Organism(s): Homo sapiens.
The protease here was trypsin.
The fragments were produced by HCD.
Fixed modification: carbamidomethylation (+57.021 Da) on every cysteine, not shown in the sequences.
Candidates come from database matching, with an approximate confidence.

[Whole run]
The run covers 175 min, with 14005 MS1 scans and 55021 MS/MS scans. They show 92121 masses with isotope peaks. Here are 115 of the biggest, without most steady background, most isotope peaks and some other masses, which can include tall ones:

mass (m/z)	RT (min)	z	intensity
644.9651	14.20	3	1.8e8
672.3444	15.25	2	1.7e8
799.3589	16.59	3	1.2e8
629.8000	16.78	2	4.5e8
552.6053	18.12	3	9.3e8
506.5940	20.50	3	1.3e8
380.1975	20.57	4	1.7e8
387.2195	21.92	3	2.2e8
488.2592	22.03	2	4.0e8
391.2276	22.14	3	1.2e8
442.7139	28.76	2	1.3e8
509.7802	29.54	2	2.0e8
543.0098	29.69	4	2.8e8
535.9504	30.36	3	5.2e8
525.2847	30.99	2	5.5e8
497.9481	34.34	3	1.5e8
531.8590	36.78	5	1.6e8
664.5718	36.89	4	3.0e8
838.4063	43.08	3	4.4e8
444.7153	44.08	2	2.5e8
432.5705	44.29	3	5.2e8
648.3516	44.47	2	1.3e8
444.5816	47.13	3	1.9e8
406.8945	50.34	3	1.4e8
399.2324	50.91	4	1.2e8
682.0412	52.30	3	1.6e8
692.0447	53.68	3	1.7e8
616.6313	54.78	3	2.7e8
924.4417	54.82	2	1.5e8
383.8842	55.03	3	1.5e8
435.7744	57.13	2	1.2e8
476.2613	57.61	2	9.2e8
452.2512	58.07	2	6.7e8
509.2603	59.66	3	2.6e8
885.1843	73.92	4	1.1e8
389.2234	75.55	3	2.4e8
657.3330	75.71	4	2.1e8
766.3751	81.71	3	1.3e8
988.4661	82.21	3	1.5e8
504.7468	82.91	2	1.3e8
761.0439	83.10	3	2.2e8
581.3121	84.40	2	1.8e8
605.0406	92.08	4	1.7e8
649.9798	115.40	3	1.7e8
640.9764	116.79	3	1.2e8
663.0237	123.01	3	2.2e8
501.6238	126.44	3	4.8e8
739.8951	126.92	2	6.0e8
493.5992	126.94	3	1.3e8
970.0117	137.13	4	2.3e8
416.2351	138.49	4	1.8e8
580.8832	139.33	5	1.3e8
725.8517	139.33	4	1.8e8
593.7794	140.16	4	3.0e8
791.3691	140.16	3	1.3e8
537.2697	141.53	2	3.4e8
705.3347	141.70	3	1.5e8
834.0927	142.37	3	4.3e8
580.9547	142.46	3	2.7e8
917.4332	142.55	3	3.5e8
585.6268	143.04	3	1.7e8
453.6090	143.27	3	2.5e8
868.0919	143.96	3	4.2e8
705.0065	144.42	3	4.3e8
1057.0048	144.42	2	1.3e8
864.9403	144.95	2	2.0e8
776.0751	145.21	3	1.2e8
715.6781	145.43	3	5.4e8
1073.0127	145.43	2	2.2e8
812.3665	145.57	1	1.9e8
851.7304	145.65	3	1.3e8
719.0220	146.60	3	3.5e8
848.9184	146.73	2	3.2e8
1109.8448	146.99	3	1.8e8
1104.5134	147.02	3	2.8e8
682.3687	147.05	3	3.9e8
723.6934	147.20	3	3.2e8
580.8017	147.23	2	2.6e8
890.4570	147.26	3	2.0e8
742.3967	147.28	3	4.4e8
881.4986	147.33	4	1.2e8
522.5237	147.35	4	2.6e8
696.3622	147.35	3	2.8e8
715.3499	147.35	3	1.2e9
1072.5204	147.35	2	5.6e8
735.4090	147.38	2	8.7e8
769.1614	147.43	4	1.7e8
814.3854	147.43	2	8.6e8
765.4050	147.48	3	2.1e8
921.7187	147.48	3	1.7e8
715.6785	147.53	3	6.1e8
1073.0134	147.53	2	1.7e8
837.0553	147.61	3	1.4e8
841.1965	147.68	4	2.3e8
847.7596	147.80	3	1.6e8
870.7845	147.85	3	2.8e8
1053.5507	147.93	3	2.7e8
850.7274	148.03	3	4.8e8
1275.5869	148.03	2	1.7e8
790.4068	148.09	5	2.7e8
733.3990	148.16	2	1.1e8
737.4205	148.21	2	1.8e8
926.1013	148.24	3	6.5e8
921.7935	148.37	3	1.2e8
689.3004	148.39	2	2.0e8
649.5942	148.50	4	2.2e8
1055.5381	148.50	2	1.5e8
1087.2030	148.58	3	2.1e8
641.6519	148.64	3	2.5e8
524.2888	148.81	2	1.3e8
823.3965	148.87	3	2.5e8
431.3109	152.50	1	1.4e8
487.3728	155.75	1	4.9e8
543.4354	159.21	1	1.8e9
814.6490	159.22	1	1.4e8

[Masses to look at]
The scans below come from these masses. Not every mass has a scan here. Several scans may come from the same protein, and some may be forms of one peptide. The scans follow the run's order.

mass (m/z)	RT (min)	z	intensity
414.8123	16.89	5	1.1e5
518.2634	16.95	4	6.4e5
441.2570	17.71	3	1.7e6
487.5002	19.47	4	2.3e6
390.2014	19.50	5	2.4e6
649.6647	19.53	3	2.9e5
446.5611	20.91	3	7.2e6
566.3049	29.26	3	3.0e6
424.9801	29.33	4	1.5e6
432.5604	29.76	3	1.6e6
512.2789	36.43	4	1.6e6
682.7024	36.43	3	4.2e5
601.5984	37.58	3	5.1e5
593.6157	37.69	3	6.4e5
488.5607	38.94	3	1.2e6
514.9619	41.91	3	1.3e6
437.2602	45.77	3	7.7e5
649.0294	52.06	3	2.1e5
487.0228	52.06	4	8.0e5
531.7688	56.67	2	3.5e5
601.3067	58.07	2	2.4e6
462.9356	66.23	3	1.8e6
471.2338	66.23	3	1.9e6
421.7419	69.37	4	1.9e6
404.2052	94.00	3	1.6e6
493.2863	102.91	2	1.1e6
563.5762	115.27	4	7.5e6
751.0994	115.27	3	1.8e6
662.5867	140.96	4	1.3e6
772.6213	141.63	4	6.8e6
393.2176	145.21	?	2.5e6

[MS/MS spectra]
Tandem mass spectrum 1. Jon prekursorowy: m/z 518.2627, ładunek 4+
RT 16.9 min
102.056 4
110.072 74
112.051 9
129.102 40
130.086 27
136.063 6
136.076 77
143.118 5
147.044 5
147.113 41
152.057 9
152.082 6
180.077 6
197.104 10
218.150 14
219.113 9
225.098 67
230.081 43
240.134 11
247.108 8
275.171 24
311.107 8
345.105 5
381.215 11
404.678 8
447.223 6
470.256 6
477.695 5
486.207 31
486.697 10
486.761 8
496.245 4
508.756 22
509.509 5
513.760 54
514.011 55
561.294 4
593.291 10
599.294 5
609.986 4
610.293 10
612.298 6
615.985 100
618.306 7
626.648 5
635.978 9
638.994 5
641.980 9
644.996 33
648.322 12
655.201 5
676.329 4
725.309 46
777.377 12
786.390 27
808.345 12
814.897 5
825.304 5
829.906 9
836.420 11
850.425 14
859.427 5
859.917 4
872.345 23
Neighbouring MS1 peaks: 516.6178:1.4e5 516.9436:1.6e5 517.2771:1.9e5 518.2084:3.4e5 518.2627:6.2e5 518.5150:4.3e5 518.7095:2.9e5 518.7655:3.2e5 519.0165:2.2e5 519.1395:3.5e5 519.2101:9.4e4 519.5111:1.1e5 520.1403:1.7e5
Ion assignments: [(147.11, "y1"), (218.15, "y2"), (275.17, "y3"), (615.99, "y19+++"), (645.00, "y20+++"), (225.10, "b2"), (561.29, "b11++"), (599.29, "b18+++"), (618.31, "b19+++"), (641.98, "b20+++"), (129.10, "y1-H2O"), (130.09, "y1-NH3"), (610.29, "y13-NH3++"), (197.10, "a2"), (513.76, "parent-H2O++++"), (514.01, "parent-NH3++++"), (110.07, "Imm-H")]
Rank 1: HSPGPTRTVSTGTSRSADGAK
Assignment confidence: probable
Runners-up: nothing close

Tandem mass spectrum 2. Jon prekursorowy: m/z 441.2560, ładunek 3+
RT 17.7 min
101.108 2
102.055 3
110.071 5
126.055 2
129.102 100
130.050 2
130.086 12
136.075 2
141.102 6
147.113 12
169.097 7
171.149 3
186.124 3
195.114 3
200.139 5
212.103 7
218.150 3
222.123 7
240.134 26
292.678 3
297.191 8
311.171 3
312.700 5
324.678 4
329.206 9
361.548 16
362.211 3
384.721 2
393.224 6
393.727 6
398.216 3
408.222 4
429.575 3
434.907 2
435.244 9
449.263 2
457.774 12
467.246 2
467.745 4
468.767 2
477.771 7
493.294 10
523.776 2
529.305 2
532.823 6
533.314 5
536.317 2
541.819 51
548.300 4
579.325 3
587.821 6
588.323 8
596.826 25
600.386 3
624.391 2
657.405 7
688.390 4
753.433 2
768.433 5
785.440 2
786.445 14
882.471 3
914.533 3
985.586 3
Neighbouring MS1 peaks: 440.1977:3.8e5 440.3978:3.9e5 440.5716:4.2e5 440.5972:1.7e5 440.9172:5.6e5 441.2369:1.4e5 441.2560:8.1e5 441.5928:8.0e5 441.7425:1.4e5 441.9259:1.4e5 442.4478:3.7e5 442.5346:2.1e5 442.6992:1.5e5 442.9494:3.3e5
Ion assignments: [(147.11, "y1"), (218.15, "y2"), (624.39, "y5"), (312.70, "y5++"), (753.43, "y6"), (882.47, "y7"), (548.30, "y9++"), (596.83, "y10++"), (398.22, "y10+++"), (587.82, "b10++"), (129.10, "y1-H2O"), (130.09, "y1-NH3"), (200.14, "y2-H2O"), (101.11, "a1"), (434.91, "parent-H2O+++"), (435.24, "parent-NH3+++"), (311.17, "PNV internal"), (102.06, "Imm-E"), (110.07, "Imm-H"), (588.32, "b10++ 13C")]
Rank 1: KPNVEEIRHAK with an M+1 precursor
Assignment confidence: probable
Runners-up: nothing close

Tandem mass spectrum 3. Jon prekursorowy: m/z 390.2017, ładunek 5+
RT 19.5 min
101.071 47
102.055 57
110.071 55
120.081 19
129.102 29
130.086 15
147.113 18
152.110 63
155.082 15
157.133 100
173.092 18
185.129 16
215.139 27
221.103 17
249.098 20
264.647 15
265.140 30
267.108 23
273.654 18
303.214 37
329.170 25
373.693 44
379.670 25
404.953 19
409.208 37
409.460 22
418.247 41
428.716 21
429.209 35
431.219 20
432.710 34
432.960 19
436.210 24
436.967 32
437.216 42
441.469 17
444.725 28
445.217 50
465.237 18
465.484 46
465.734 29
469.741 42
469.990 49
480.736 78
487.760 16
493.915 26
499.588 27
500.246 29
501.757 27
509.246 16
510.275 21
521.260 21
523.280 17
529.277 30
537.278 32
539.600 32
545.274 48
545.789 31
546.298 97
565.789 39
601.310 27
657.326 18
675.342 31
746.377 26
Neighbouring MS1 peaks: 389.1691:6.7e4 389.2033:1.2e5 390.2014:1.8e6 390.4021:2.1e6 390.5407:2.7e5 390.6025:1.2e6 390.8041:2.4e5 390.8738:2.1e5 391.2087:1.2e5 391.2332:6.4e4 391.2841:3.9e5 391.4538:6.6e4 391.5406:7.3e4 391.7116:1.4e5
Ion assignments: [(147.11, "y1"), (303.21, "y2"), (152.11, "y2++"), (546.30, "y4"), (273.65, "y4++"), (675.34, "y5"), (746.38, "y6"), (373.69, "y6++"), (499.59, "y12+++"), (545.27, "y13+++"), (185.13, "b2"), (480.74, "b8++"), (537.28, "b9++"), (601.31, "b10++"), (129.10, "y1-H2O"), (130.09, "y1-NH3"), (529.28, "y4-NH3"), (264.65, "y4-H2O++"), (265.14, "y4-NH3++"), (657.33, "y5-H2O"), (329.17, "y5-H2O++"), (428.72, "y7-H2O++"), (429.21, "y7-NH3++"), (157.13, "a2"), (249.10, "EH-H2O internal"), (267.11, "EH internal"), (101.07, "Imm-Q"), (102.06, "Imm-E"), (110.07, "Imm-H")]
Rank 1: ALEHHRSEIQAEQDRK
Assignment confidence: secure
Runners-up: nothing close

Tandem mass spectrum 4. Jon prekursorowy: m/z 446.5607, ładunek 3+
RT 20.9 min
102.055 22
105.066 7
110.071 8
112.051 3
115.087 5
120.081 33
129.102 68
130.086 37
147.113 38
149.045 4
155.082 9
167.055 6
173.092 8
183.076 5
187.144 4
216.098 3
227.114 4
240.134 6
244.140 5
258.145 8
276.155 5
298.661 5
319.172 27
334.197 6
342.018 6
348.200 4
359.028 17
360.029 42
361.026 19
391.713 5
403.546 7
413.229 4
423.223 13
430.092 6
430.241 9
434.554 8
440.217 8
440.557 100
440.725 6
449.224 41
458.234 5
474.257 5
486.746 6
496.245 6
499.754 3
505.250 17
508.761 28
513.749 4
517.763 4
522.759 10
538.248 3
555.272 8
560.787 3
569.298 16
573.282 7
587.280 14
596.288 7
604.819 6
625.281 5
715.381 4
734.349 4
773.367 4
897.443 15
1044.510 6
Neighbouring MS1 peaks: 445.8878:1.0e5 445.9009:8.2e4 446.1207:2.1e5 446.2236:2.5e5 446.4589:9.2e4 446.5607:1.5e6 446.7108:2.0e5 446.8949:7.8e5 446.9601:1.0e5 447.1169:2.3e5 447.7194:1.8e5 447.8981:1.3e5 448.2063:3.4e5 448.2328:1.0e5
Ion assignments: [(147.11, "y1"), (276.16, "y2"), (423.22, "y3"), (538.25, "y4"), (625.28, "y5"), (440.73, "y7++"), (505.25, "y8++"), (569.30, "y9++"), (604.82, "y10++"), (403.55, "y10+++"), (458.23, "b8++"), (596.29, "b10++"), (129.10, "y1-H2O"), (130.09, "y1-NH3"), (258.15, "y2-H2O"), (496.25, "y8-H2O++"), (560.79, "y9-NH3++"), (183.08, "b2-H2O"), (440.22, "b4-H2O"), (298.66, "b5-H2O++"), (348.20, "b6-H2O++"), (391.71, "b7-H2O++"), (897.44, "b8-H2O"), (449.22, "b8-H2O++"), (1044.51, "b9-H2O"), (522.76, "b9-H2O++"), (587.28, "b10-H2O++"), (102.06, "a1"), (173.09, "a2"), (440.56, "parent-H2O+++"), (120.08, "Imm-F")]
Rank 1: EAKERVSDFEK
Assignment confidence: secure
Runners-up: nothing close

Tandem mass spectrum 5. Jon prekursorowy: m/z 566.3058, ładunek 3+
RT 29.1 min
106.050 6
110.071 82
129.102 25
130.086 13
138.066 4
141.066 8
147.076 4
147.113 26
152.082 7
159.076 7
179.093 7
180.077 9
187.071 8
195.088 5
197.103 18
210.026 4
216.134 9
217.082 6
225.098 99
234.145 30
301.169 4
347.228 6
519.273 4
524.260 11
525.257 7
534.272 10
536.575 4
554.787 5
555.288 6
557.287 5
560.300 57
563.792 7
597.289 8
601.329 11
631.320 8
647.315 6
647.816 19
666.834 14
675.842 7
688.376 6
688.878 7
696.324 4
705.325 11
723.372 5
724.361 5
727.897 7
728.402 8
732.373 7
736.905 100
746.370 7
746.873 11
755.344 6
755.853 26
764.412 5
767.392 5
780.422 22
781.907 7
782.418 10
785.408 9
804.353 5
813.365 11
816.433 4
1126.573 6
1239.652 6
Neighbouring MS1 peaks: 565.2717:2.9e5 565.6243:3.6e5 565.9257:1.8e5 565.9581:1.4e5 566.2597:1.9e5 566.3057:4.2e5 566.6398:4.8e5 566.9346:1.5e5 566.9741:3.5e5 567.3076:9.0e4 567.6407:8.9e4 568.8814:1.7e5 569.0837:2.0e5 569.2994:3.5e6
Ion assignments: [(147.11, "y1"), (234.15, "y2"), (347.23, "y3"), (764.41, "y8"), (688.38, "y14++"), (736.91, "y15++"), (780.42, "y16++"), (225.10, "b2"), (675.84, "b14++"), (129.10, "y1-H2O"), (130.09, "y1-NH3"), (216.13, "y2-H2O"), (727.90, "y15-H2O++"), (631.32, "b13-H2O++"), (666.83, "b14-H2O++"), (723.37, "b15-H2O++"), (767.39, "b16-NH3++"), (197.10, "a2"), (560.30, "parent-H2O+++"), (141.07, "TG-H2O internal"), (159.08, "TG internal"), (110.07, "Imm-H"), (688.88, "y14++ 13C"), (728.40, "y15-H2O++ 13C")]
Rank 1: HSPGPTRTVSTGTALSK
Assignment confidence: probable
Runners-up: nothing close

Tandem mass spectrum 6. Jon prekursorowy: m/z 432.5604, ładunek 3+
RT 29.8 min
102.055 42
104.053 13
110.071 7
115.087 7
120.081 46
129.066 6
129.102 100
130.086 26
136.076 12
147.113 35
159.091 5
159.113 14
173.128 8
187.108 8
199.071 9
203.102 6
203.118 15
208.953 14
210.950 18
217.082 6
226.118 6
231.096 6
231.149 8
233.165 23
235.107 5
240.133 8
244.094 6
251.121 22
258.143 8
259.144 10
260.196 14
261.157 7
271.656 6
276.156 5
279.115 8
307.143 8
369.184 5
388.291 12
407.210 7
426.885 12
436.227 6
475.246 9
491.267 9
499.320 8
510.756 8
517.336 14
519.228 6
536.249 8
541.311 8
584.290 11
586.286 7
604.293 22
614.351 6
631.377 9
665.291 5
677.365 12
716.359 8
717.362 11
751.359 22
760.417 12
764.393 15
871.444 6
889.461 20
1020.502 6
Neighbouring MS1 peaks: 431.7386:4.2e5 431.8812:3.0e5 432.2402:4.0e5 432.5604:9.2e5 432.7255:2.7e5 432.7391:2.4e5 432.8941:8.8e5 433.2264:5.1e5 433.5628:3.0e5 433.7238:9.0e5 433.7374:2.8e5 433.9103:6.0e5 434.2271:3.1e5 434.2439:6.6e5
Ion assignments: [(147.11, "y1"), (260.20, "y2"), (388.29, "y3"), (517.34, "y4"), (631.38, "y5"), (760.42, "y6"), (889.46, "y7"), (1020.50, "y8"), (510.76, "y8++"), (584.29, "y9++"), (407.21, "b3"), (536.25, "b4"), (665.29, "b5"), (129.10, "y1-H2O"), (130.09, "y1-NH3"), (499.32, "y4-H2O"), (614.35, "y5-NH3"), (871.44, "y7-H2O"), (436.23, "y7-H2O++"), (259.14, "b2-NH3"), (519.23, "b4-NH3"), (426.89, "parent-NH3+++"), (102.06, "Imm-E"), (104.05, "Imm-M"), (120.08, "Imm-F")]
Rank 1: KFMEENEKLK
Assignment confidence: secure
Runners-up: nothing close

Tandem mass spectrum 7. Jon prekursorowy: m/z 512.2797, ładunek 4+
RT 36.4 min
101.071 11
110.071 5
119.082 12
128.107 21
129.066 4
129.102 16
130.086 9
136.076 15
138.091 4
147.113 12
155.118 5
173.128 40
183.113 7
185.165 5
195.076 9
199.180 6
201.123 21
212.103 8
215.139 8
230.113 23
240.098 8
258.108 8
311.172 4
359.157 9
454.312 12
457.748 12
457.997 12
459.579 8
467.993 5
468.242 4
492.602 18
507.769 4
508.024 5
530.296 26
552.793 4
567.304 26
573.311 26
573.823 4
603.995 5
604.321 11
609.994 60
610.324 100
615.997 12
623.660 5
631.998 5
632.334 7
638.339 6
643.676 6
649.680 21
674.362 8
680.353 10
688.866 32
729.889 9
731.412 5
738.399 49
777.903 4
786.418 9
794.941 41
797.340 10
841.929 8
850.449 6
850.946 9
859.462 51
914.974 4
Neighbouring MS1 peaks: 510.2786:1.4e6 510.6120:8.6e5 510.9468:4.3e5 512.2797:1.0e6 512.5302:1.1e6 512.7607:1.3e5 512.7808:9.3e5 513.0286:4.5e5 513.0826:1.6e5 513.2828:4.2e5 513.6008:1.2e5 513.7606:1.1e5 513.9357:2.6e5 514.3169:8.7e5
Ion assignments: [(147.11, "y1"), (138.09, "y2++"), (573.82, "y10++"), (638.34, "y11++"), (688.87, "y12++"), (459.58, "y12+++"), (738.40, "y13++"), (492.60, "y13+++"), (794.94, "y14++"), (530.30, "y14+++"), (859.46, "y15++"), (573.31, "y15+++"), (616.00, "y16+++"), (649.68, "y17+++"), (201.12, "b2"), (850.95, "b15++"), (129.10, "y1-H2O"), (130.09, "y1-NH3"), (786.42, "y7-H2O"), (680.35, "y12-NH3++"), (729.89, "y13-NH3++"), (850.45, "y15-H2O++"), (914.97, "y16-NH3++"), (183.11, "b2-H2O"), (311.17, "b3-H2O"), (173.13, "a2"), (508.02, "parent-NH3++++"), (212.10, "TQ-H2O internal"), (230.11, "TQ internal"), (240.10, "QE-H2O internal"), (258.11, "QE internal"), (359.16, "TQE internal"), (101.07, "Imm-Q")]
Rank 1: VTQEIVTERSVSSRQAQK
Assignment confidence: secure
Runners-up: nothing close

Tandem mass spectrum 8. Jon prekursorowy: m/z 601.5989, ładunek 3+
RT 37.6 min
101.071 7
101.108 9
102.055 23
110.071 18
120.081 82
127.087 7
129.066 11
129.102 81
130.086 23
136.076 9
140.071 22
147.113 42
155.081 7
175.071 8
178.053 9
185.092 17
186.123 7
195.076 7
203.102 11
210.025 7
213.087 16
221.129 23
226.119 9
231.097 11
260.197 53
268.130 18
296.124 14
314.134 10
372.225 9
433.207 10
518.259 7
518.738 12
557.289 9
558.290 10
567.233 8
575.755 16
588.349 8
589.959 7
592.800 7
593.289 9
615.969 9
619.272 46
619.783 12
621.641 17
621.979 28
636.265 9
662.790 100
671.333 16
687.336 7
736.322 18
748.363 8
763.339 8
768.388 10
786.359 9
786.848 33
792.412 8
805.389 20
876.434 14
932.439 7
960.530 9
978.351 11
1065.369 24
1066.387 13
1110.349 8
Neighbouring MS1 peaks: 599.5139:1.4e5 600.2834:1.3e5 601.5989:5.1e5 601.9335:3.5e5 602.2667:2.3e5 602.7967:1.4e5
Ion assignments: [(147.11, "y1"), (260.20, "y2"), (588.35, "y5"), (805.39, "y7"), (876.43, "y8"), (518.74, "y9++"), (575.76, "y10++"), (619.27, "y11++"), (662.79, "y12++"), (736.32, "y13++"), (786.85, "y14++"), (231.10, "b2"), (129.10, "y1-H2O"), (130.09, "y1-NH3"), (213.09, "b2-H2O"), (314.13, "b3-H2O"), (102.06, "a1"), (203.10, "a2"), (101.07, "AG-CO internal"), (129.07, "AG internal"), (175.07, "SS internal"), (101.11, "Imm-K"), (120.08, "Imm-F")]
Rank 1: ETTFSSNCAGCGRDIK
Assignment confidence: secure
Runners-up: nothing close

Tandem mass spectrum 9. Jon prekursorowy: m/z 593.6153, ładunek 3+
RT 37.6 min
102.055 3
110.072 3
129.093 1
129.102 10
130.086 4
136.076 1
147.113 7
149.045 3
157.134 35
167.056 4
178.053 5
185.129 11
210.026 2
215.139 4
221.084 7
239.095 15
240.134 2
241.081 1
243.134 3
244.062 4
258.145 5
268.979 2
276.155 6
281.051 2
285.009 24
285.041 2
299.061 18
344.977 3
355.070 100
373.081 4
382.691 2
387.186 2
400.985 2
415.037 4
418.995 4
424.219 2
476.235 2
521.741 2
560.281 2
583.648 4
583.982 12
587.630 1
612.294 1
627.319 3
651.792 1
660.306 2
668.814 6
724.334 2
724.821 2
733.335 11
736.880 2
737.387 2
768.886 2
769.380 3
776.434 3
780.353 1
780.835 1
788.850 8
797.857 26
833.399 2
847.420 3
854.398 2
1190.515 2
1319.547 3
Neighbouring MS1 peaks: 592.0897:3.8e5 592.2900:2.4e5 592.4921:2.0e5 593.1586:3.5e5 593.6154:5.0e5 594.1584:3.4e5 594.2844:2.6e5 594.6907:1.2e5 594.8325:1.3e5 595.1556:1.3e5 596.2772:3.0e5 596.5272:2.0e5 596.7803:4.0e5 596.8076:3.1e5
Ion assignments: [(147.11, "y1"), (276.16, "y2"), (476.24, "y4"), (847.42, "y7"), (424.22, "y7++"), (668.81, "y11++"), (733.34, "y12++"), (797.86, "y13++"), (854.40, "y14++"), (185.13, "b2"), (129.10, "y1-H2O"), (130.09, "y1-NH3"), (258.15, "y2-H2O"), (387.19, "y3-H2O"), (660.31, "y11-NH3++"), (724.33, "y12-H2O++"), (724.82, "y12-NH3++"), (788.85, "y13-H2O++"), (157.13, "a2"), (102.06, "Imm-E")]
Rank 1: ALEENNNFSRQAEEK
Assignment confidence: secure
Runners-up: nothing close

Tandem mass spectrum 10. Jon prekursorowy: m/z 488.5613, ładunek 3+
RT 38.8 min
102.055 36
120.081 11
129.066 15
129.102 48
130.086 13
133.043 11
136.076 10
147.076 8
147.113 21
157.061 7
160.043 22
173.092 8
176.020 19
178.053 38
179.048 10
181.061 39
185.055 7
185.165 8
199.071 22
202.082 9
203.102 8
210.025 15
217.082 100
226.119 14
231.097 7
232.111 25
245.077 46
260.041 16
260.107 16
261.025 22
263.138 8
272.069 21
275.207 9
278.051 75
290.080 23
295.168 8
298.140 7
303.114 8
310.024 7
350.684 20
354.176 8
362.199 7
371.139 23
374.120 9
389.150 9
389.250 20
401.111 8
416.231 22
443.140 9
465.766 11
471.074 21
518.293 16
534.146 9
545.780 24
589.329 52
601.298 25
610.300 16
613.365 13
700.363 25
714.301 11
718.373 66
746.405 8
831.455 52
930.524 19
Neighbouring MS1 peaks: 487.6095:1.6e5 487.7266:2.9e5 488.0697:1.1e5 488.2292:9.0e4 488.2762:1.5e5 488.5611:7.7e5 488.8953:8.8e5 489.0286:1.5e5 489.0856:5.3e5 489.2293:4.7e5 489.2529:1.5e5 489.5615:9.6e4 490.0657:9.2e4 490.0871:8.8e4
Ion assignments: [(147.11, "y1"), (275.21, "y2"), (389.25, "y3"), (518.29, "y4"), (589.33, "y5"), (295.17, "y5++"), (718.37, "y6"), (831.46, "y7"), (416.23, "y7++"), (930.52, "y8"), (465.77, "y8++"), (545.78, "y9++"), (610.30, "y10++"), (245.08, "b2"), (374.12, "b3"), (534.15, "b4"), (129.10, "y1-H2O"), (130.09, "y1-NH3"), (700.36, "y6-H2O"), (350.68, "y6-H2O++"), (601.30, "y10-H2O++"), (217.08, "a2"), (232.11, "CV-CO internal"), (260.11, "CV internal"), (272.07, "EC-H2O internal"), (290.08, "EC internal"), (371.14, "ECV-H2O internal"), (389.15, "ECV internal"), (102.06, "Imm-E"), (133.04, "Imm-C(cam)")]
Rank 1: DEECVLEAENKK
Assignment confidence: secure
Runners-up: nothing close

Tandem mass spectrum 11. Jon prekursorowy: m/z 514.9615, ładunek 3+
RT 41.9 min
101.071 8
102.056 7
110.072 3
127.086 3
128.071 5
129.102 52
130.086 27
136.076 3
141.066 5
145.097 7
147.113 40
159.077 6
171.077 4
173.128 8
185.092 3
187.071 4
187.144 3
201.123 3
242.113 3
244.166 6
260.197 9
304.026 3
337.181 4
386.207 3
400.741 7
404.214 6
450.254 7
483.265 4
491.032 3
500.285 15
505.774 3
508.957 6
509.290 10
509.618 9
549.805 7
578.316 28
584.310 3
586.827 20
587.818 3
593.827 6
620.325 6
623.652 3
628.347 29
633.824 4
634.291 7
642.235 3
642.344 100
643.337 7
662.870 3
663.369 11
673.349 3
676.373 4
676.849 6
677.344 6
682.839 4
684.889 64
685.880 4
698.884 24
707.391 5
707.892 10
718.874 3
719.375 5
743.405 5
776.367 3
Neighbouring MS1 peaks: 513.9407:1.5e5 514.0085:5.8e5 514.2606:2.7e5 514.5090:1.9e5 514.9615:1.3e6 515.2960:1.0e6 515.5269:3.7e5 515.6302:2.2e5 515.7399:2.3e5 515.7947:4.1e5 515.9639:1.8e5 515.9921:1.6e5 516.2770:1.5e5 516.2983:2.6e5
Ion assignments: [(147.11, "y1"), (260.20, "y2"), (400.74, "y7++"), (593.83, "y11++"), (201.12, "b2"), (743.41, "b7"), (450.25, "b8++"), (549.81, "b10++"), (578.32, "b11++"), (642.34, "b12++"), (698.88, "b13++"), (129.10, "y1-H2O"), (130.09, "y1-NH3"), (662.87, "y12-H2O++"), (663.37, "y12-NH3++"), (483.27, "b5-H2O"), (505.77, "b9-NH3++"), (633.82, "b12-NH3++"), (173.13, "a2"), (508.96, "parent-H2O+++"), (509.29, "parent-NH3+++"), (101.07, "Imm-Q"), (102.06, "Imm-E")]
Rank 1: TVRGSLERQAGQIK
Assignment confidence: secure
Runners-up: nothing close

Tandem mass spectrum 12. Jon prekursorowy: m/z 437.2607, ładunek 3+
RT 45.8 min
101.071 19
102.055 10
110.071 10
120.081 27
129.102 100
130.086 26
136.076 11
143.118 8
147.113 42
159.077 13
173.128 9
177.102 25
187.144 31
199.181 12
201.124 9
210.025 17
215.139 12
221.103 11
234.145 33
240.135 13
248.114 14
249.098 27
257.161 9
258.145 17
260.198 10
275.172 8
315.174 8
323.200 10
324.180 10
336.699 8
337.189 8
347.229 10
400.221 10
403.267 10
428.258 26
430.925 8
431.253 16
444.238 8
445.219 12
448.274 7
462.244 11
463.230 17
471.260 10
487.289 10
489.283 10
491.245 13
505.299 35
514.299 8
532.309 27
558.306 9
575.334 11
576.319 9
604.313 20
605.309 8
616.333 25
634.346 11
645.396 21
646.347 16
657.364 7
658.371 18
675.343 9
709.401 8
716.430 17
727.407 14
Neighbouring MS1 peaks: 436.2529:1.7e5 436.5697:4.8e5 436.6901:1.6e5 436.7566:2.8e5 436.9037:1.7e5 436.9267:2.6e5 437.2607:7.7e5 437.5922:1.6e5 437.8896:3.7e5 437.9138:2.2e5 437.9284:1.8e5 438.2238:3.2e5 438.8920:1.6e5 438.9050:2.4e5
Ion assignments: [(147.11, "y1"), (275.17, "y2"), (403.27, "y3"), (532.31, "y4"), (645.40, "y5"), (323.20, "y5++"), (716.43, "y6"), (129.10, "y1-H2O"), (130.09, "y1-NH3"), (257.16, "y2-H2O"), (258.15, "y2-NH3"), (514.30, "y4-H2O"), (248.11, "b2-H2O"), (249.10, "b2-NH3"), (462.24, "b4-H2O"), (463.23, "b4-NH3"), (575.33, "b5-H2O"), (576.32, "b5-NH3"), (324.18, "b6-NH3++"), (101.07, "a1"), (430.93, "parent-H2O+++"), (431.25, "parent-NH3+++"), (102.06, "Imm-E"), (110.07, "Imm-H")]
Rank 1: QHITLALEKQK with an M+1 precursor
Assignment confidence: secure
Runners-up: nothing close

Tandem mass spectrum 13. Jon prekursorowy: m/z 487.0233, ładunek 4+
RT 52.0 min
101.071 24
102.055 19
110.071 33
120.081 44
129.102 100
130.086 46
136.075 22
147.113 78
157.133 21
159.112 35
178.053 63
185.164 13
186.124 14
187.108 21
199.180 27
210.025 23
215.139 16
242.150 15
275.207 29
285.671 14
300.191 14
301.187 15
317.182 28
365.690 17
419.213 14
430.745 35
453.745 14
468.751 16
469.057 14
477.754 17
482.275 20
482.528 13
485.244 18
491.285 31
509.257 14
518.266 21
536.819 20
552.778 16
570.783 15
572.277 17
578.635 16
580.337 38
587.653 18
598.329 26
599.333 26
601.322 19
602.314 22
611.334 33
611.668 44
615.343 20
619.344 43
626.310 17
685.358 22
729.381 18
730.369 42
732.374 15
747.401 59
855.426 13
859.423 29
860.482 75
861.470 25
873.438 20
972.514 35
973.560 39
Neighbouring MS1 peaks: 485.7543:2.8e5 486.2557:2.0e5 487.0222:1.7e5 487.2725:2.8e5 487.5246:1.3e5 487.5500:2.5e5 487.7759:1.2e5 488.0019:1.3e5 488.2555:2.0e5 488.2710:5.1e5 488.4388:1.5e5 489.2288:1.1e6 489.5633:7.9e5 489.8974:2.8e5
Ion assignments: [(147.11, "y1"), (275.21, "y2"), (491.29, "y4"), (619.34, "y5"), (747.40, "y6"), (860.48, "y7"), (430.75, "y7++"), (973.56, "y8"), (536.82, "y9++"), (580.34, "y10++"), (587.65, "y15+++"), (611.33, "y16+++"), (598.33, "b5"), (685.36, "b6"), (873.44, "b8"), (972.51, "b9"), (129.10, "y1-H2O"), (130.09, "y1-NH3"), (601.32, "y5-H2O"), (602.31, "y5-NH3"), (729.38, "y6-H2O"), (730.37, "y6-NH3"), (365.69, "y6-NH3++"), (855.43, "b8-H2O"), (477.75, "b9-H2O++"), (157.13, "a2"), (482.53, "parent-H2O++++"), (159.11, "SV-CO internal"), (187.11, "SV internal"), (242.15, "LQ internal"), (300.19, "SVL internal"), (485.24, "ARQE internal"), (101.07, "Imm-Q"), (102.06, "Imm-E"), (611.67, "y16+++ 13C")]
Rank 1: IARQESTSVLLQQSEKK
Assignment confidence: secure
Runners-up: nothing close

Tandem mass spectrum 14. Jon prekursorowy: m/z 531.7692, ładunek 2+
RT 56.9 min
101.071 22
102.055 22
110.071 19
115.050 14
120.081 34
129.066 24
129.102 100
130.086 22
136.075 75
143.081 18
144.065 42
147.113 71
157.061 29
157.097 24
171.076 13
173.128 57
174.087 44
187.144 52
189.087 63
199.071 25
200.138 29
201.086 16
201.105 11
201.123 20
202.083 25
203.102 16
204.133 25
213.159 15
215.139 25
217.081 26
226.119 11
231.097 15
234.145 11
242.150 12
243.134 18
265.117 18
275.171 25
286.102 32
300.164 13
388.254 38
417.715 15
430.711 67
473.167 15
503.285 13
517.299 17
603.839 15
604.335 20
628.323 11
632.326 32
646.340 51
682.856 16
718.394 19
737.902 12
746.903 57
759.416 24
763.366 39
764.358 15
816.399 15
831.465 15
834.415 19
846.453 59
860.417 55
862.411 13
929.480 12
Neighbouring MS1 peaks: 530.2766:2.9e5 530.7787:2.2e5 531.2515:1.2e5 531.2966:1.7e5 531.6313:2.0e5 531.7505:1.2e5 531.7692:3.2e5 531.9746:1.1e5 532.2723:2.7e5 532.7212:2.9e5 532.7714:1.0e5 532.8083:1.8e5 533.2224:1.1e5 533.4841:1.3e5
Ion assignments: [(147.11, "y1"), (275.17, "y2"), (388.25, "y3"), (517.30, "y4"), (646.34, "y5"), (759.42, "y6"), (846.45, "y7"), (217.08, "b2"), (129.10, "y1-H2O"), (130.09, "y1-NH3"), (628.32, "y5-H2O"), (199.07, "b2-H2O"), (286.10, "b3-H2O"), (189.09, "a2"), (101.07, "Imm-Q"), (102.06, "Imm-E")]
Rank 1: DTSLEELQK
Assignment confidence: secure
Runners-up: nothing close
Another precursor seems to contribute: NSPMEDLGAK (2+, m/z 531.25): b2 202.08, y5 503.29, y6 632.33, y7 763.37, y8 860.42

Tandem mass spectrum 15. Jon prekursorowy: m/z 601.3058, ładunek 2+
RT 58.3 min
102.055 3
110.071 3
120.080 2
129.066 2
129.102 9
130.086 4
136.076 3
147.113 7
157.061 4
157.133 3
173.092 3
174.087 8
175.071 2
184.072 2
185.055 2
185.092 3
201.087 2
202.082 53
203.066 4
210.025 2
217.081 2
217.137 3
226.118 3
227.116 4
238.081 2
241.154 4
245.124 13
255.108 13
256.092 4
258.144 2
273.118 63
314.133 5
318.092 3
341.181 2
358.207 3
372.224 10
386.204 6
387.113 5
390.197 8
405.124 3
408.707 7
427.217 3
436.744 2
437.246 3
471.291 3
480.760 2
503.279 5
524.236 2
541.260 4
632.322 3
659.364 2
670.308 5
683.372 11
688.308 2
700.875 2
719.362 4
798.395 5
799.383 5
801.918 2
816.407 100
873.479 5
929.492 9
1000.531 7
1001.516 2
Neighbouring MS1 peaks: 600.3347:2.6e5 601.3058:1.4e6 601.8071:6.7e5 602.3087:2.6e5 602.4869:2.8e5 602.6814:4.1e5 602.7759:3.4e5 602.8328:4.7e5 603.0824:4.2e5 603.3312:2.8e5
Ion assignments: [(147.11, "y1"), (390.20, "y3"), (503.28, "y4"), (632.32, "y5"), (816.41, "y7"), (408.71, "y7++"), (929.49, "y8"), (1000.53, "y9"), (202.08, "b2"), (273.12, "b3"), (386.20, "b4"), (129.10, "y1-H2O"), (130.09, "y1-NH3"), (258.14, "y2-H2O"), (798.40, "y7-H2O"), (799.38, "y7-NH3"), (184.07, "b2-H2O"), (185.06, "b2-NH3"), (255.11, "b3-H2O"), (256.09, "b3-NH3"), (174.09, "a2"), (245.12, "a3"), (358.21, "a4"), (185.09, "PS internal"), (217.08, "SE internal"), (314.13, "PSE internal"), (427.22, "IPSE internal"), (541.26, "PSELN internal"), (102.06, "Imm-E")]
Rank 1: NSAIPSELNEK
Assignment confidence: secure
Runners-up: nothing close

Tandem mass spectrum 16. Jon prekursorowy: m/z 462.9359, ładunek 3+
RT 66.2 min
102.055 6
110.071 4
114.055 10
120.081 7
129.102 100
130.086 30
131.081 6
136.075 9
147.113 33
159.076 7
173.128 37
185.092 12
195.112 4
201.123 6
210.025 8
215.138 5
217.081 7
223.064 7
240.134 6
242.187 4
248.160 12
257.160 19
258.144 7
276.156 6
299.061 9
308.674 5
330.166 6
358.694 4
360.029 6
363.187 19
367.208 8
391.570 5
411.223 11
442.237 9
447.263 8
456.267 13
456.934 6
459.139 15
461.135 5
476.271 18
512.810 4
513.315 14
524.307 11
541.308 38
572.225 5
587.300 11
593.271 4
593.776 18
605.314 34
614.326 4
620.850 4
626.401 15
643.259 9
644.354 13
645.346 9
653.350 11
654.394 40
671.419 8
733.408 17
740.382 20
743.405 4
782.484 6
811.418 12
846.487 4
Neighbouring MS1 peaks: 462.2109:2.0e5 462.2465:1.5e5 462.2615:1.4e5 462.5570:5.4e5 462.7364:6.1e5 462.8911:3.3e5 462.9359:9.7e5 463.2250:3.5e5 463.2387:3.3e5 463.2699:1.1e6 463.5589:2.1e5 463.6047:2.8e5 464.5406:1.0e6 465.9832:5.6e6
Ion assignments: [(147.11, "y1"), (276.16, "y2"), (363.19, "y3"), (476.27, "y4"), (605.31, "y5"), (733.41, "y6"), (367.21, "y6++"), (846.49, "y7"), (391.57, "y10+++"), (442.24, "b4"), (541.31, "b5"), (654.39, "b6"), (782.48, "b7"), (456.27, "b8++"), (512.81, "b9++"), (620.85, "b11++"), (129.10, "y1-H2O"), (130.09, "y1-NH3"), (258.14, "y2-H2O"), (587.30, "y5-H2O"), (358.69, "y6-NH3++"), (447.26, "b8-H2O++"), (513.32, "a5"), (626.40, "a6"), (456.93, "parent-H2O+++"), (330.17, "ELS internal"), (102.06, "Imm-E")]
Rank 1: VDRAVLKELSEK
Assignment confidence: secure
Runners-up: nothing close

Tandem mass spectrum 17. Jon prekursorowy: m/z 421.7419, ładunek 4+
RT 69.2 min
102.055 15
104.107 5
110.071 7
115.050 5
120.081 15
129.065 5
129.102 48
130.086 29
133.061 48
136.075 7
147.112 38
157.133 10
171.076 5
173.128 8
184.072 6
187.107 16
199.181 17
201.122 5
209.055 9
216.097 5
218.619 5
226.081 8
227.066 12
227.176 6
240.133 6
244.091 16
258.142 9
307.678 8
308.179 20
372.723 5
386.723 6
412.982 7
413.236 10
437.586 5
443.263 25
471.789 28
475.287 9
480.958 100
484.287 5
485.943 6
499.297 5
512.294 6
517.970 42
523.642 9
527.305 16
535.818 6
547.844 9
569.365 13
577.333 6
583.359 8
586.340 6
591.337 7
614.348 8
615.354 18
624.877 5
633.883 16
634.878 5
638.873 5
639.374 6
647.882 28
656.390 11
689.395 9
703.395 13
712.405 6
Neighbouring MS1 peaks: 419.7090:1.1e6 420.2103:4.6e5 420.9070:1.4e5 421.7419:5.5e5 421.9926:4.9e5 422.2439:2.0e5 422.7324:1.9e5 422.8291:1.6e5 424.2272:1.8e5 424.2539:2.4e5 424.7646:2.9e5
Ion assignments: [(147.11, "y1"), (372.72, "y6++"), (471.79, "y8++"), (535.82, "y9++"), (586.34, "y10++"), (443.26, "y11+++"), (480.96, "y12+++"), (523.64, "y13+++"), (244.09, "b2"), (129.10, "y1-H2O"), (130.09, "y1-NH3"), (258.14, "y2-H2O"), (527.31, "y9-NH3++"), (577.33, "y10-H2O++"), (226.08, "b2-H2O"), (227.07, "b2-NH3"), (216.10, "a2"), (499.30, "QLRT internal"), (102.06, "Imm-E")]
Rank 1: DQLRTQVVRLQAEK
Assignment confidence: secure
Runners-up: nothing close

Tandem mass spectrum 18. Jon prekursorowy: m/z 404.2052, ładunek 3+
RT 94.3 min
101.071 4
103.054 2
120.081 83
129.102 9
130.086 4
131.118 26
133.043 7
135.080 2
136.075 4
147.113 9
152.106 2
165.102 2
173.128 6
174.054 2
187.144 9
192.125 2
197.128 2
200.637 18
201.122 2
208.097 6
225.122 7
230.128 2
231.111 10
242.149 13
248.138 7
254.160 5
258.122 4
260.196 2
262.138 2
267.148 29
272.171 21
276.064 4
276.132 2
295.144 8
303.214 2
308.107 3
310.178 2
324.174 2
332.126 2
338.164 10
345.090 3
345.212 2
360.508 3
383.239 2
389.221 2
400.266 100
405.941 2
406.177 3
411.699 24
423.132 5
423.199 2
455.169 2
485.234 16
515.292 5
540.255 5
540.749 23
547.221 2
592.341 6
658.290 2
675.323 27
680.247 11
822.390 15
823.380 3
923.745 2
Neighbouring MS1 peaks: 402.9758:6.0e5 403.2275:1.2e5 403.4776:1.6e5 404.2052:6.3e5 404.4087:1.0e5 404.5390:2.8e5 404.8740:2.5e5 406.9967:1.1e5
Ion assignments: [(147.11, "y1"), (303.21, "y2"), (400.27, "y3"), (200.64, "y3++"), (515.29, "y4"), (675.32, "y5"), (338.16, "y5++"), (822.39, "y6"), (411.70, "y6++"), (485.23, "y7++"), (242.15, "b2"), (389.22, "b3"), (129.10, "y1-H2O"), (130.09, "y1-NH3"), (383.24, "y3-NH3"), (192.13, "y3-NH3++"), (540.26, "y8-H2O++"), (540.75, "y8-NH3++"), (225.12, "b2-NH3"), (248.14, "QF-CO internal"), (254.16, "PR internal"), (267.15, "FF-CO internal"), (276.06, "CD internal"), (276.13, "QF internal"), (295.14, "FF internal"), (308.11, "FC internal"), (423.13, "FCD internal"), (423.20, "QFF internal"), (101.07, "Imm-Q"), (120.08, "Imm-F"), (133.04, "Imm-C(cam)")]
Rank 1: LQFFCDPRK
Assignment confidence: secure
Runners-up: nothing close

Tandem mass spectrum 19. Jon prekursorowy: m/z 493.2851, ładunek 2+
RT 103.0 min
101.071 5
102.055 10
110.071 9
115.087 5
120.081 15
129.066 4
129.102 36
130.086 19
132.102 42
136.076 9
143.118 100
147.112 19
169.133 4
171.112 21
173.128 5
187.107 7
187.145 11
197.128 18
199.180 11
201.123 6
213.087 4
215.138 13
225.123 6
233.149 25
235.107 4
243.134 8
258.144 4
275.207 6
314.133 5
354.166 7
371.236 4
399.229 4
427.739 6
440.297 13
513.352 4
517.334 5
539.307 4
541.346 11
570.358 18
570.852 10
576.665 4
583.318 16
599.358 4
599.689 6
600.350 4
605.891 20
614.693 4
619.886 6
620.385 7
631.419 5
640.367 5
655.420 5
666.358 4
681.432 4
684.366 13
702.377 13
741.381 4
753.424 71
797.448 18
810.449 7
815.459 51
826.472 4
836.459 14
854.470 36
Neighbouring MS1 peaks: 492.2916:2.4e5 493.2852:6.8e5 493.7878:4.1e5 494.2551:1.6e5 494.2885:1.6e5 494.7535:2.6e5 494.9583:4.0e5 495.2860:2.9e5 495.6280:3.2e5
Ion assignments: [(132.10, "y1"), (233.15, "y2"), (702.38, "y6"), (815.46, "y7"), (171.11, "b2"), (440.30, "b4"), (541.35, "b5"), (753.42, "b7"), (854.47, "b8"), (427.74, "b8++"), (215.14, "y2-H2O"), (684.37, "y6-H2O"), (797.45, "y7-H2O"), (399.23, "y7-H2O++"), (620.39, "b6-H2O"), (836.46, "b8-H2O"), (143.12, "a2"), (513.35, "a5"), (826.47, "a8"), (213.09, "PD internal"), (314.13, "TPD internal")]
Rank 1: GILRTPDTI
Assignment confidence: secure
Runners-up: nothing close

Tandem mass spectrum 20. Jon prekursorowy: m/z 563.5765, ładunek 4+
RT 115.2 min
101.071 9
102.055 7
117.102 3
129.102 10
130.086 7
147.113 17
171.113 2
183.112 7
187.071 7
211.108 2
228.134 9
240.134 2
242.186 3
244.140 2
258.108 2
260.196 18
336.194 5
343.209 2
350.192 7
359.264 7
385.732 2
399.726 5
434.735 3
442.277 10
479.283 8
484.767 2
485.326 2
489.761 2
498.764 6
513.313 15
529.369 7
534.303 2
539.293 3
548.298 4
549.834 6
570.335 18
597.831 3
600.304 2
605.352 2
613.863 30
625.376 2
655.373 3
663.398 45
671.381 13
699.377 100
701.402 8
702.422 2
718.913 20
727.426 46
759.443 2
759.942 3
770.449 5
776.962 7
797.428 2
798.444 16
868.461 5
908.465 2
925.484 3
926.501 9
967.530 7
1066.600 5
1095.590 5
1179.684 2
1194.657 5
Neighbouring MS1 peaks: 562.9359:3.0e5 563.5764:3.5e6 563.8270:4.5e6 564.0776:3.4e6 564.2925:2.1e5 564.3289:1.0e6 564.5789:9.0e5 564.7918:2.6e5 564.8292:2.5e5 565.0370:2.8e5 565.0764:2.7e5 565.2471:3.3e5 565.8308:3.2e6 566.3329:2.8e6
Ion assignments: [(147.11, "y1"), (260.20, "y2"), (359.26, "y3"), (529.37, "y5"), (549.83, "y10++"), (613.86, "y11++"), (663.40, "y12++"), (727.43, "y13++"), (776.96, "y14++"), (244.14, "b2"), (343.21, "b3"), (442.28, "b4"), (513.31, "b5"), (570.34, "b6"), (699.38, "b7"), (350.19, "b7++"), (798.44, "b8"), (399.73, "b8++"), (926.50, "b9"), (655.37, "b12++"), (129.10, "y1-H2O"), (130.09, "y1-NH3"), (242.19, "y2-H2O"), (605.35, "y11-NH3++"), (718.91, "y13-NH3++"), (671.38, "a7"), (770.45, "a8"), (171.11, "VA internal"), (187.07, "GE internal"), (228.13, "VQ internal"), (258.11, "AGE internal"), (101.07, "Imm-Q"), (102.06, "Imm-E")]
Rank 1: SRVVAGEVQVQRLQGDAVVLK
Assignment confidence: secure
Runners-up: nothing close

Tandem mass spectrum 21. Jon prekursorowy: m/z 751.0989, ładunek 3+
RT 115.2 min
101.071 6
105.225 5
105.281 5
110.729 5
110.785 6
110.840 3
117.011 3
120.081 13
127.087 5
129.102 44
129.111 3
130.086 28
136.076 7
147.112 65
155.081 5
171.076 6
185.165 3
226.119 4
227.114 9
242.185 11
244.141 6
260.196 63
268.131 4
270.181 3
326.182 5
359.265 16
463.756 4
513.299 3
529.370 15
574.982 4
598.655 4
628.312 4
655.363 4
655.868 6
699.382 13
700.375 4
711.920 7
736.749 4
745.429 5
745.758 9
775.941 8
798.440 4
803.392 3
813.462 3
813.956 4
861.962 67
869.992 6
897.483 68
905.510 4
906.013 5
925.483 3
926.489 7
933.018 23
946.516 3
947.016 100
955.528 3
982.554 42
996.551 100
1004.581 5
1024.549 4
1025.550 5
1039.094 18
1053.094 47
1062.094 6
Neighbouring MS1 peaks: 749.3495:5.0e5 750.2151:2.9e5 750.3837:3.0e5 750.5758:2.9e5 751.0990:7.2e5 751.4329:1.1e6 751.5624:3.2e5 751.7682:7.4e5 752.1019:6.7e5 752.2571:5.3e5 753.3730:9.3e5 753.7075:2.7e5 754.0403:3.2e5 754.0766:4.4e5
The same neutral mass as scan 20, in a different charge state and at about the same time. Shared peaks include that scan's b2, b7, b8, b12++, y1, y2, y3 and y5.
Ion assignments: [(147.11, "y1"), (260.20, "y2"), (359.27, "y3"), (529.37, "y5"), (869.99, "y16++"), (905.51, "y17++"), (1004.58, "y19++"), (244.14, "b2"), (699.38, "b7"), (798.44, "b8"), (463.76, "b9++"), (655.36, "b12++"), (775.94, "b14++"), (861.96, "b16++"), (897.48, "b17++"), (947.02, "b18++"), (996.55, "b19++"), (1053.09, "b20++"), (129.10, "y1-H2O"), (130.09, "y1-NH3"), (242.19, "y2-H2O"), (227.11, "b2-NH3"), (326.18, "b3-NH3"), (745.43, "parent-NH3+++"), (270.18, "VVA internal"), (101.07, "Imm-Q"), (655.87, "b12++ 13C"), (745.76, "parent-NH3+++ 13C"), (906.01, "y17++ 13C")]
Rank 1: SRVVAGEVQVQRLQGDAVVLK
Assignment confidence: secure
Runners-up: nothing close

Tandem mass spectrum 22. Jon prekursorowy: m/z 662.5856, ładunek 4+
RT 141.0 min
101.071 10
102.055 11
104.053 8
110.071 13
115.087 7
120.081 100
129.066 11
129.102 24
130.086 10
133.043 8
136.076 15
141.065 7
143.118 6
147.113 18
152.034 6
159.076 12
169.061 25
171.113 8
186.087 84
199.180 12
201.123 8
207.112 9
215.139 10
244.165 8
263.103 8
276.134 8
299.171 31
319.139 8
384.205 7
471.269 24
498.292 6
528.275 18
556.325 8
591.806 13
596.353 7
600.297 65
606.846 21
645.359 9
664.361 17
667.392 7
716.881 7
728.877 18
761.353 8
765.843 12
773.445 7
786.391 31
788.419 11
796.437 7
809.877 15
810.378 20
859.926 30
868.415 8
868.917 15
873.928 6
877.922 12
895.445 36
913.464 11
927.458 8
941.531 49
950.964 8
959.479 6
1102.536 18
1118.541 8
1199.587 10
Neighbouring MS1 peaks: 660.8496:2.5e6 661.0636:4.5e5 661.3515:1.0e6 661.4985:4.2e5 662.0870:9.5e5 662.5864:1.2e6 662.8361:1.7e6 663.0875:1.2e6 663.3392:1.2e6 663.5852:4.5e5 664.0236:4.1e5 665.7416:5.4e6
Ion assignments: [(147.11, "y1"), (773.45, "y6"), (941.53, "y8"), (471.27, "y8++"), (556.33, "y10++"), (606.85, "y11++"), (664.36, "y12++"), (728.88, "y13++"), (786.39, "y14++"), (859.93, "y15++"), (895.45, "y16++"), (959.48, "y17++"), (1118.54, "y20++"), (186.09, "b2"), (299.17, "b3"), (129.10, "y1-H2O"), (130.09, "y1-NH3"), (950.96, "y17-NH3++"), (169.06, "b2-NH3"), (141.07, "TG-H2O internal"), (143.12, "IG-CO internal"), (159.08, "TG internal"), (171.11, "IG internal"), (263.10, "FD internal"), (276.13, "FQ internal"), (319.14, "GNF internal"), (101.07, "Imm-Q"), (102.06, "Imm-E"), (110.07, "Imm-H"), (120.08, "Imm-F"), (136.08, "Imm-Y")]
Rank 1: GQIIGNFQAFDEDTGLPAHARYVK
Assignment confidence: secure
Runners-up: nothing close

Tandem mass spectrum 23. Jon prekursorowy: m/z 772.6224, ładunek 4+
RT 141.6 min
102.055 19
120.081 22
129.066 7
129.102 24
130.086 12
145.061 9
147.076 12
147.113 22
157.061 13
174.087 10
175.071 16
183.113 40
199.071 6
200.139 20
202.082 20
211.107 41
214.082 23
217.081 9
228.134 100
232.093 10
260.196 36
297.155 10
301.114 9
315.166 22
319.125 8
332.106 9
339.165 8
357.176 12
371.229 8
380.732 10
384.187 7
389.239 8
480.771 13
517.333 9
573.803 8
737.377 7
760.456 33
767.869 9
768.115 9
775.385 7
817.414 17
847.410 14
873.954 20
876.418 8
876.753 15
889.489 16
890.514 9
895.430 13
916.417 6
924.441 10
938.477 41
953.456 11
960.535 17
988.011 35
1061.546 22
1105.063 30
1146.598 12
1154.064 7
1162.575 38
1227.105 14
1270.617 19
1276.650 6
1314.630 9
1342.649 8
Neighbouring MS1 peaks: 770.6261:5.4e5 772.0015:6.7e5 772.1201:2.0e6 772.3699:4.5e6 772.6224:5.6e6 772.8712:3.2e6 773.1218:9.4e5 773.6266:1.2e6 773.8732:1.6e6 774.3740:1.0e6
Ion assignments: [(147.11, "y1"), (260.20, "y2"), (389.24, "y3"), (517.33, "y4"), (760.46, "y7"), (380.73, "y7++"), (960.54, "y9"), (480.77, "y9++"), (1146.60, "y11"), (573.80, "y11++"), (817.41, "y15++"), (873.95, "y16++"), (938.48, "y17++"), (988.01, "y18++"), (1061.55, "y19++"), (1105.06, "y20++"), (1162.58, "y21++"), (775.39, "y21+++"), (1227.11, "y22++"), (1270.62, "y23++"), (847.41, "y23+++"), (876.42, "y24+++"), (1342.65, "y25++"), (895.43, "y25+++"), (924.44, "y26+++"), (953.46, "y27+++"), (228.13, "b2"), (315.17, "b3"), (129.10, "y1-H2O"), (130.09, "y1-NH3"), (371.23, "y3-H2O"), (1154.06, "y21-NH3++"), (211.11, "b2-NH3"), (297.16, "b3-H2O"), (384.19, "b4-H2O"), (200.14, "a2"), (767.87, "parent-NH3++++"), (145.06, "SG internal"), (147.08, "SS-CO internal"), (157.06, "SS-H2O internal"), (174.09, "NS-CO internal"), (175.07, "SS internal"), (199.07, "SE-H2O internal"), (202.08, "NS internal"), (214.08, "SSG-H2O internal"), (217.08, "SE internal"), (232.09, "SSG internal"), (319.13, "SSGS internal"), (332.11, "SED internal"), (102.06, "Imm-E"), (120.08, "Imm-F"), (768.12, "parent-NH3++++ 13C"), (876.75, "y24+++ 13C")]
Rank 1: LNSSGSSEDSFVEIRMAEGEAEGSVKEIK with an M+2 precursor
Assignment confidence: secure
Runners-up: nothing close

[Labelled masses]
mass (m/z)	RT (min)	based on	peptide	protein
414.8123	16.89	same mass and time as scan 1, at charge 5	HSPGPTRTVSTGTSRSADGAK	a variant or close relative of OPTN
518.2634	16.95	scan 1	HSPGPTRTVSTGTSRSADGAK	a variant or close relative of OPTN
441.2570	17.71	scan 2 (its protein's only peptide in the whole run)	KPNVEEIRHAK with an M+1 precursor	ARHGAP39 (rests on one peptide)
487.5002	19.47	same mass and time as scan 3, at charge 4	ALEHHRSEIQAEQDRK	IMMT
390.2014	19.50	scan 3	ALEHHRSEIQAEQDRK	IMMT
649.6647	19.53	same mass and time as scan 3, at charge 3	ALEHHRSEIQAEQDRK	IMMT
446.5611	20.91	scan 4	EAKERVSDFEK	OPTN
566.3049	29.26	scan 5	HSPGPTRTVSTGTALSK	OPTN
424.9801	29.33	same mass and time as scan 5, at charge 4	HSPGPTRTVSTGTALSK	OPTN
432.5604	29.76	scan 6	KFMEENEKLK	BCAP29
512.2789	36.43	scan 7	VTQEIVTERSVSSRQAQK	DSG2
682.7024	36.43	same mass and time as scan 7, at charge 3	VTQEIVTERSVSSRQAQK	DSG2
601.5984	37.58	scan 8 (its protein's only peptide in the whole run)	ETTFSSNCAGCGRDIK	ABLIM1 (rests on one peptide)
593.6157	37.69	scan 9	ALEENNNFSRQAEEK	STMN3
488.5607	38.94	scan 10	DEECVLEAENKK	BCAP29
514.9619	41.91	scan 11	TVRGSLERQAGQIK	CAVIN1
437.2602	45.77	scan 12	QHITLALEKQK with an M+1 precursor	IMMT
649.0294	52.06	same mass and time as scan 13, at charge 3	IARQESTSVLLQQSEKK	DSG2
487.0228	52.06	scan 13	IARQESTSVLLQQSEKK	DSG2
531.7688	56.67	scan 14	DTSLEELQK	STMN3
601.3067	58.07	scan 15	NSAIPSELNEK	OPTN
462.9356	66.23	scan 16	VDRAVLKELSEK	OPTN
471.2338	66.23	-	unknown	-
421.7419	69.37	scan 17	DQLRTQVVRLQAEK	OPTN
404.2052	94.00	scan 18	LQFFCDPRK	AGK
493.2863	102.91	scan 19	GILRTPDTI	CLTC
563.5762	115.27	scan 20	SRVVAGEVQVQRLQGDAVVLK	IGSF8
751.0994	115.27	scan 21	SRVVAGEVQVQRLQGDAVVLK	IGSF8
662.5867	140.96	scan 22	GQIIGNFQAFDEDTGLPAHARYVK	DSG2
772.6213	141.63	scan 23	LNSSGSSEDSFVEIRMAEGEAEGSVKEIK with an M+2 precursor	OPTN
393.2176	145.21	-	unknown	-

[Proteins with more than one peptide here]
- Scans 1, 4, 5, 15, 16, 17 and 23: 7 peptides of Optineurin (OPTN, Q96CV9) or of its close relatives.
- Scans 3 and 12: 2 peptides of MICOS complex subunit MIC60 (IMMT, Q16891). These scans cover residues 428-438 and 452-467 of its 758 residues.
- Scans 6 and 10: 2 peptides of B-cell receptor-associated protein 29 (BCAP29, Q9UHQ4). These scans cover residues 150-159 and 168-179 of its 241 residues.
- Scans 7, 13 and 22: 3 peptides of Desmoglein-2 (DSG2, Q14126). These scans cover residues 407-430, 546-562 and 902-919 of its 1118 residues.
- Scans 9 and 14: 2 peptides of Stathmin-3 (STMN3, Q9NZ72). These scans cover residues 79-87 and 121-135 of its 180 residues.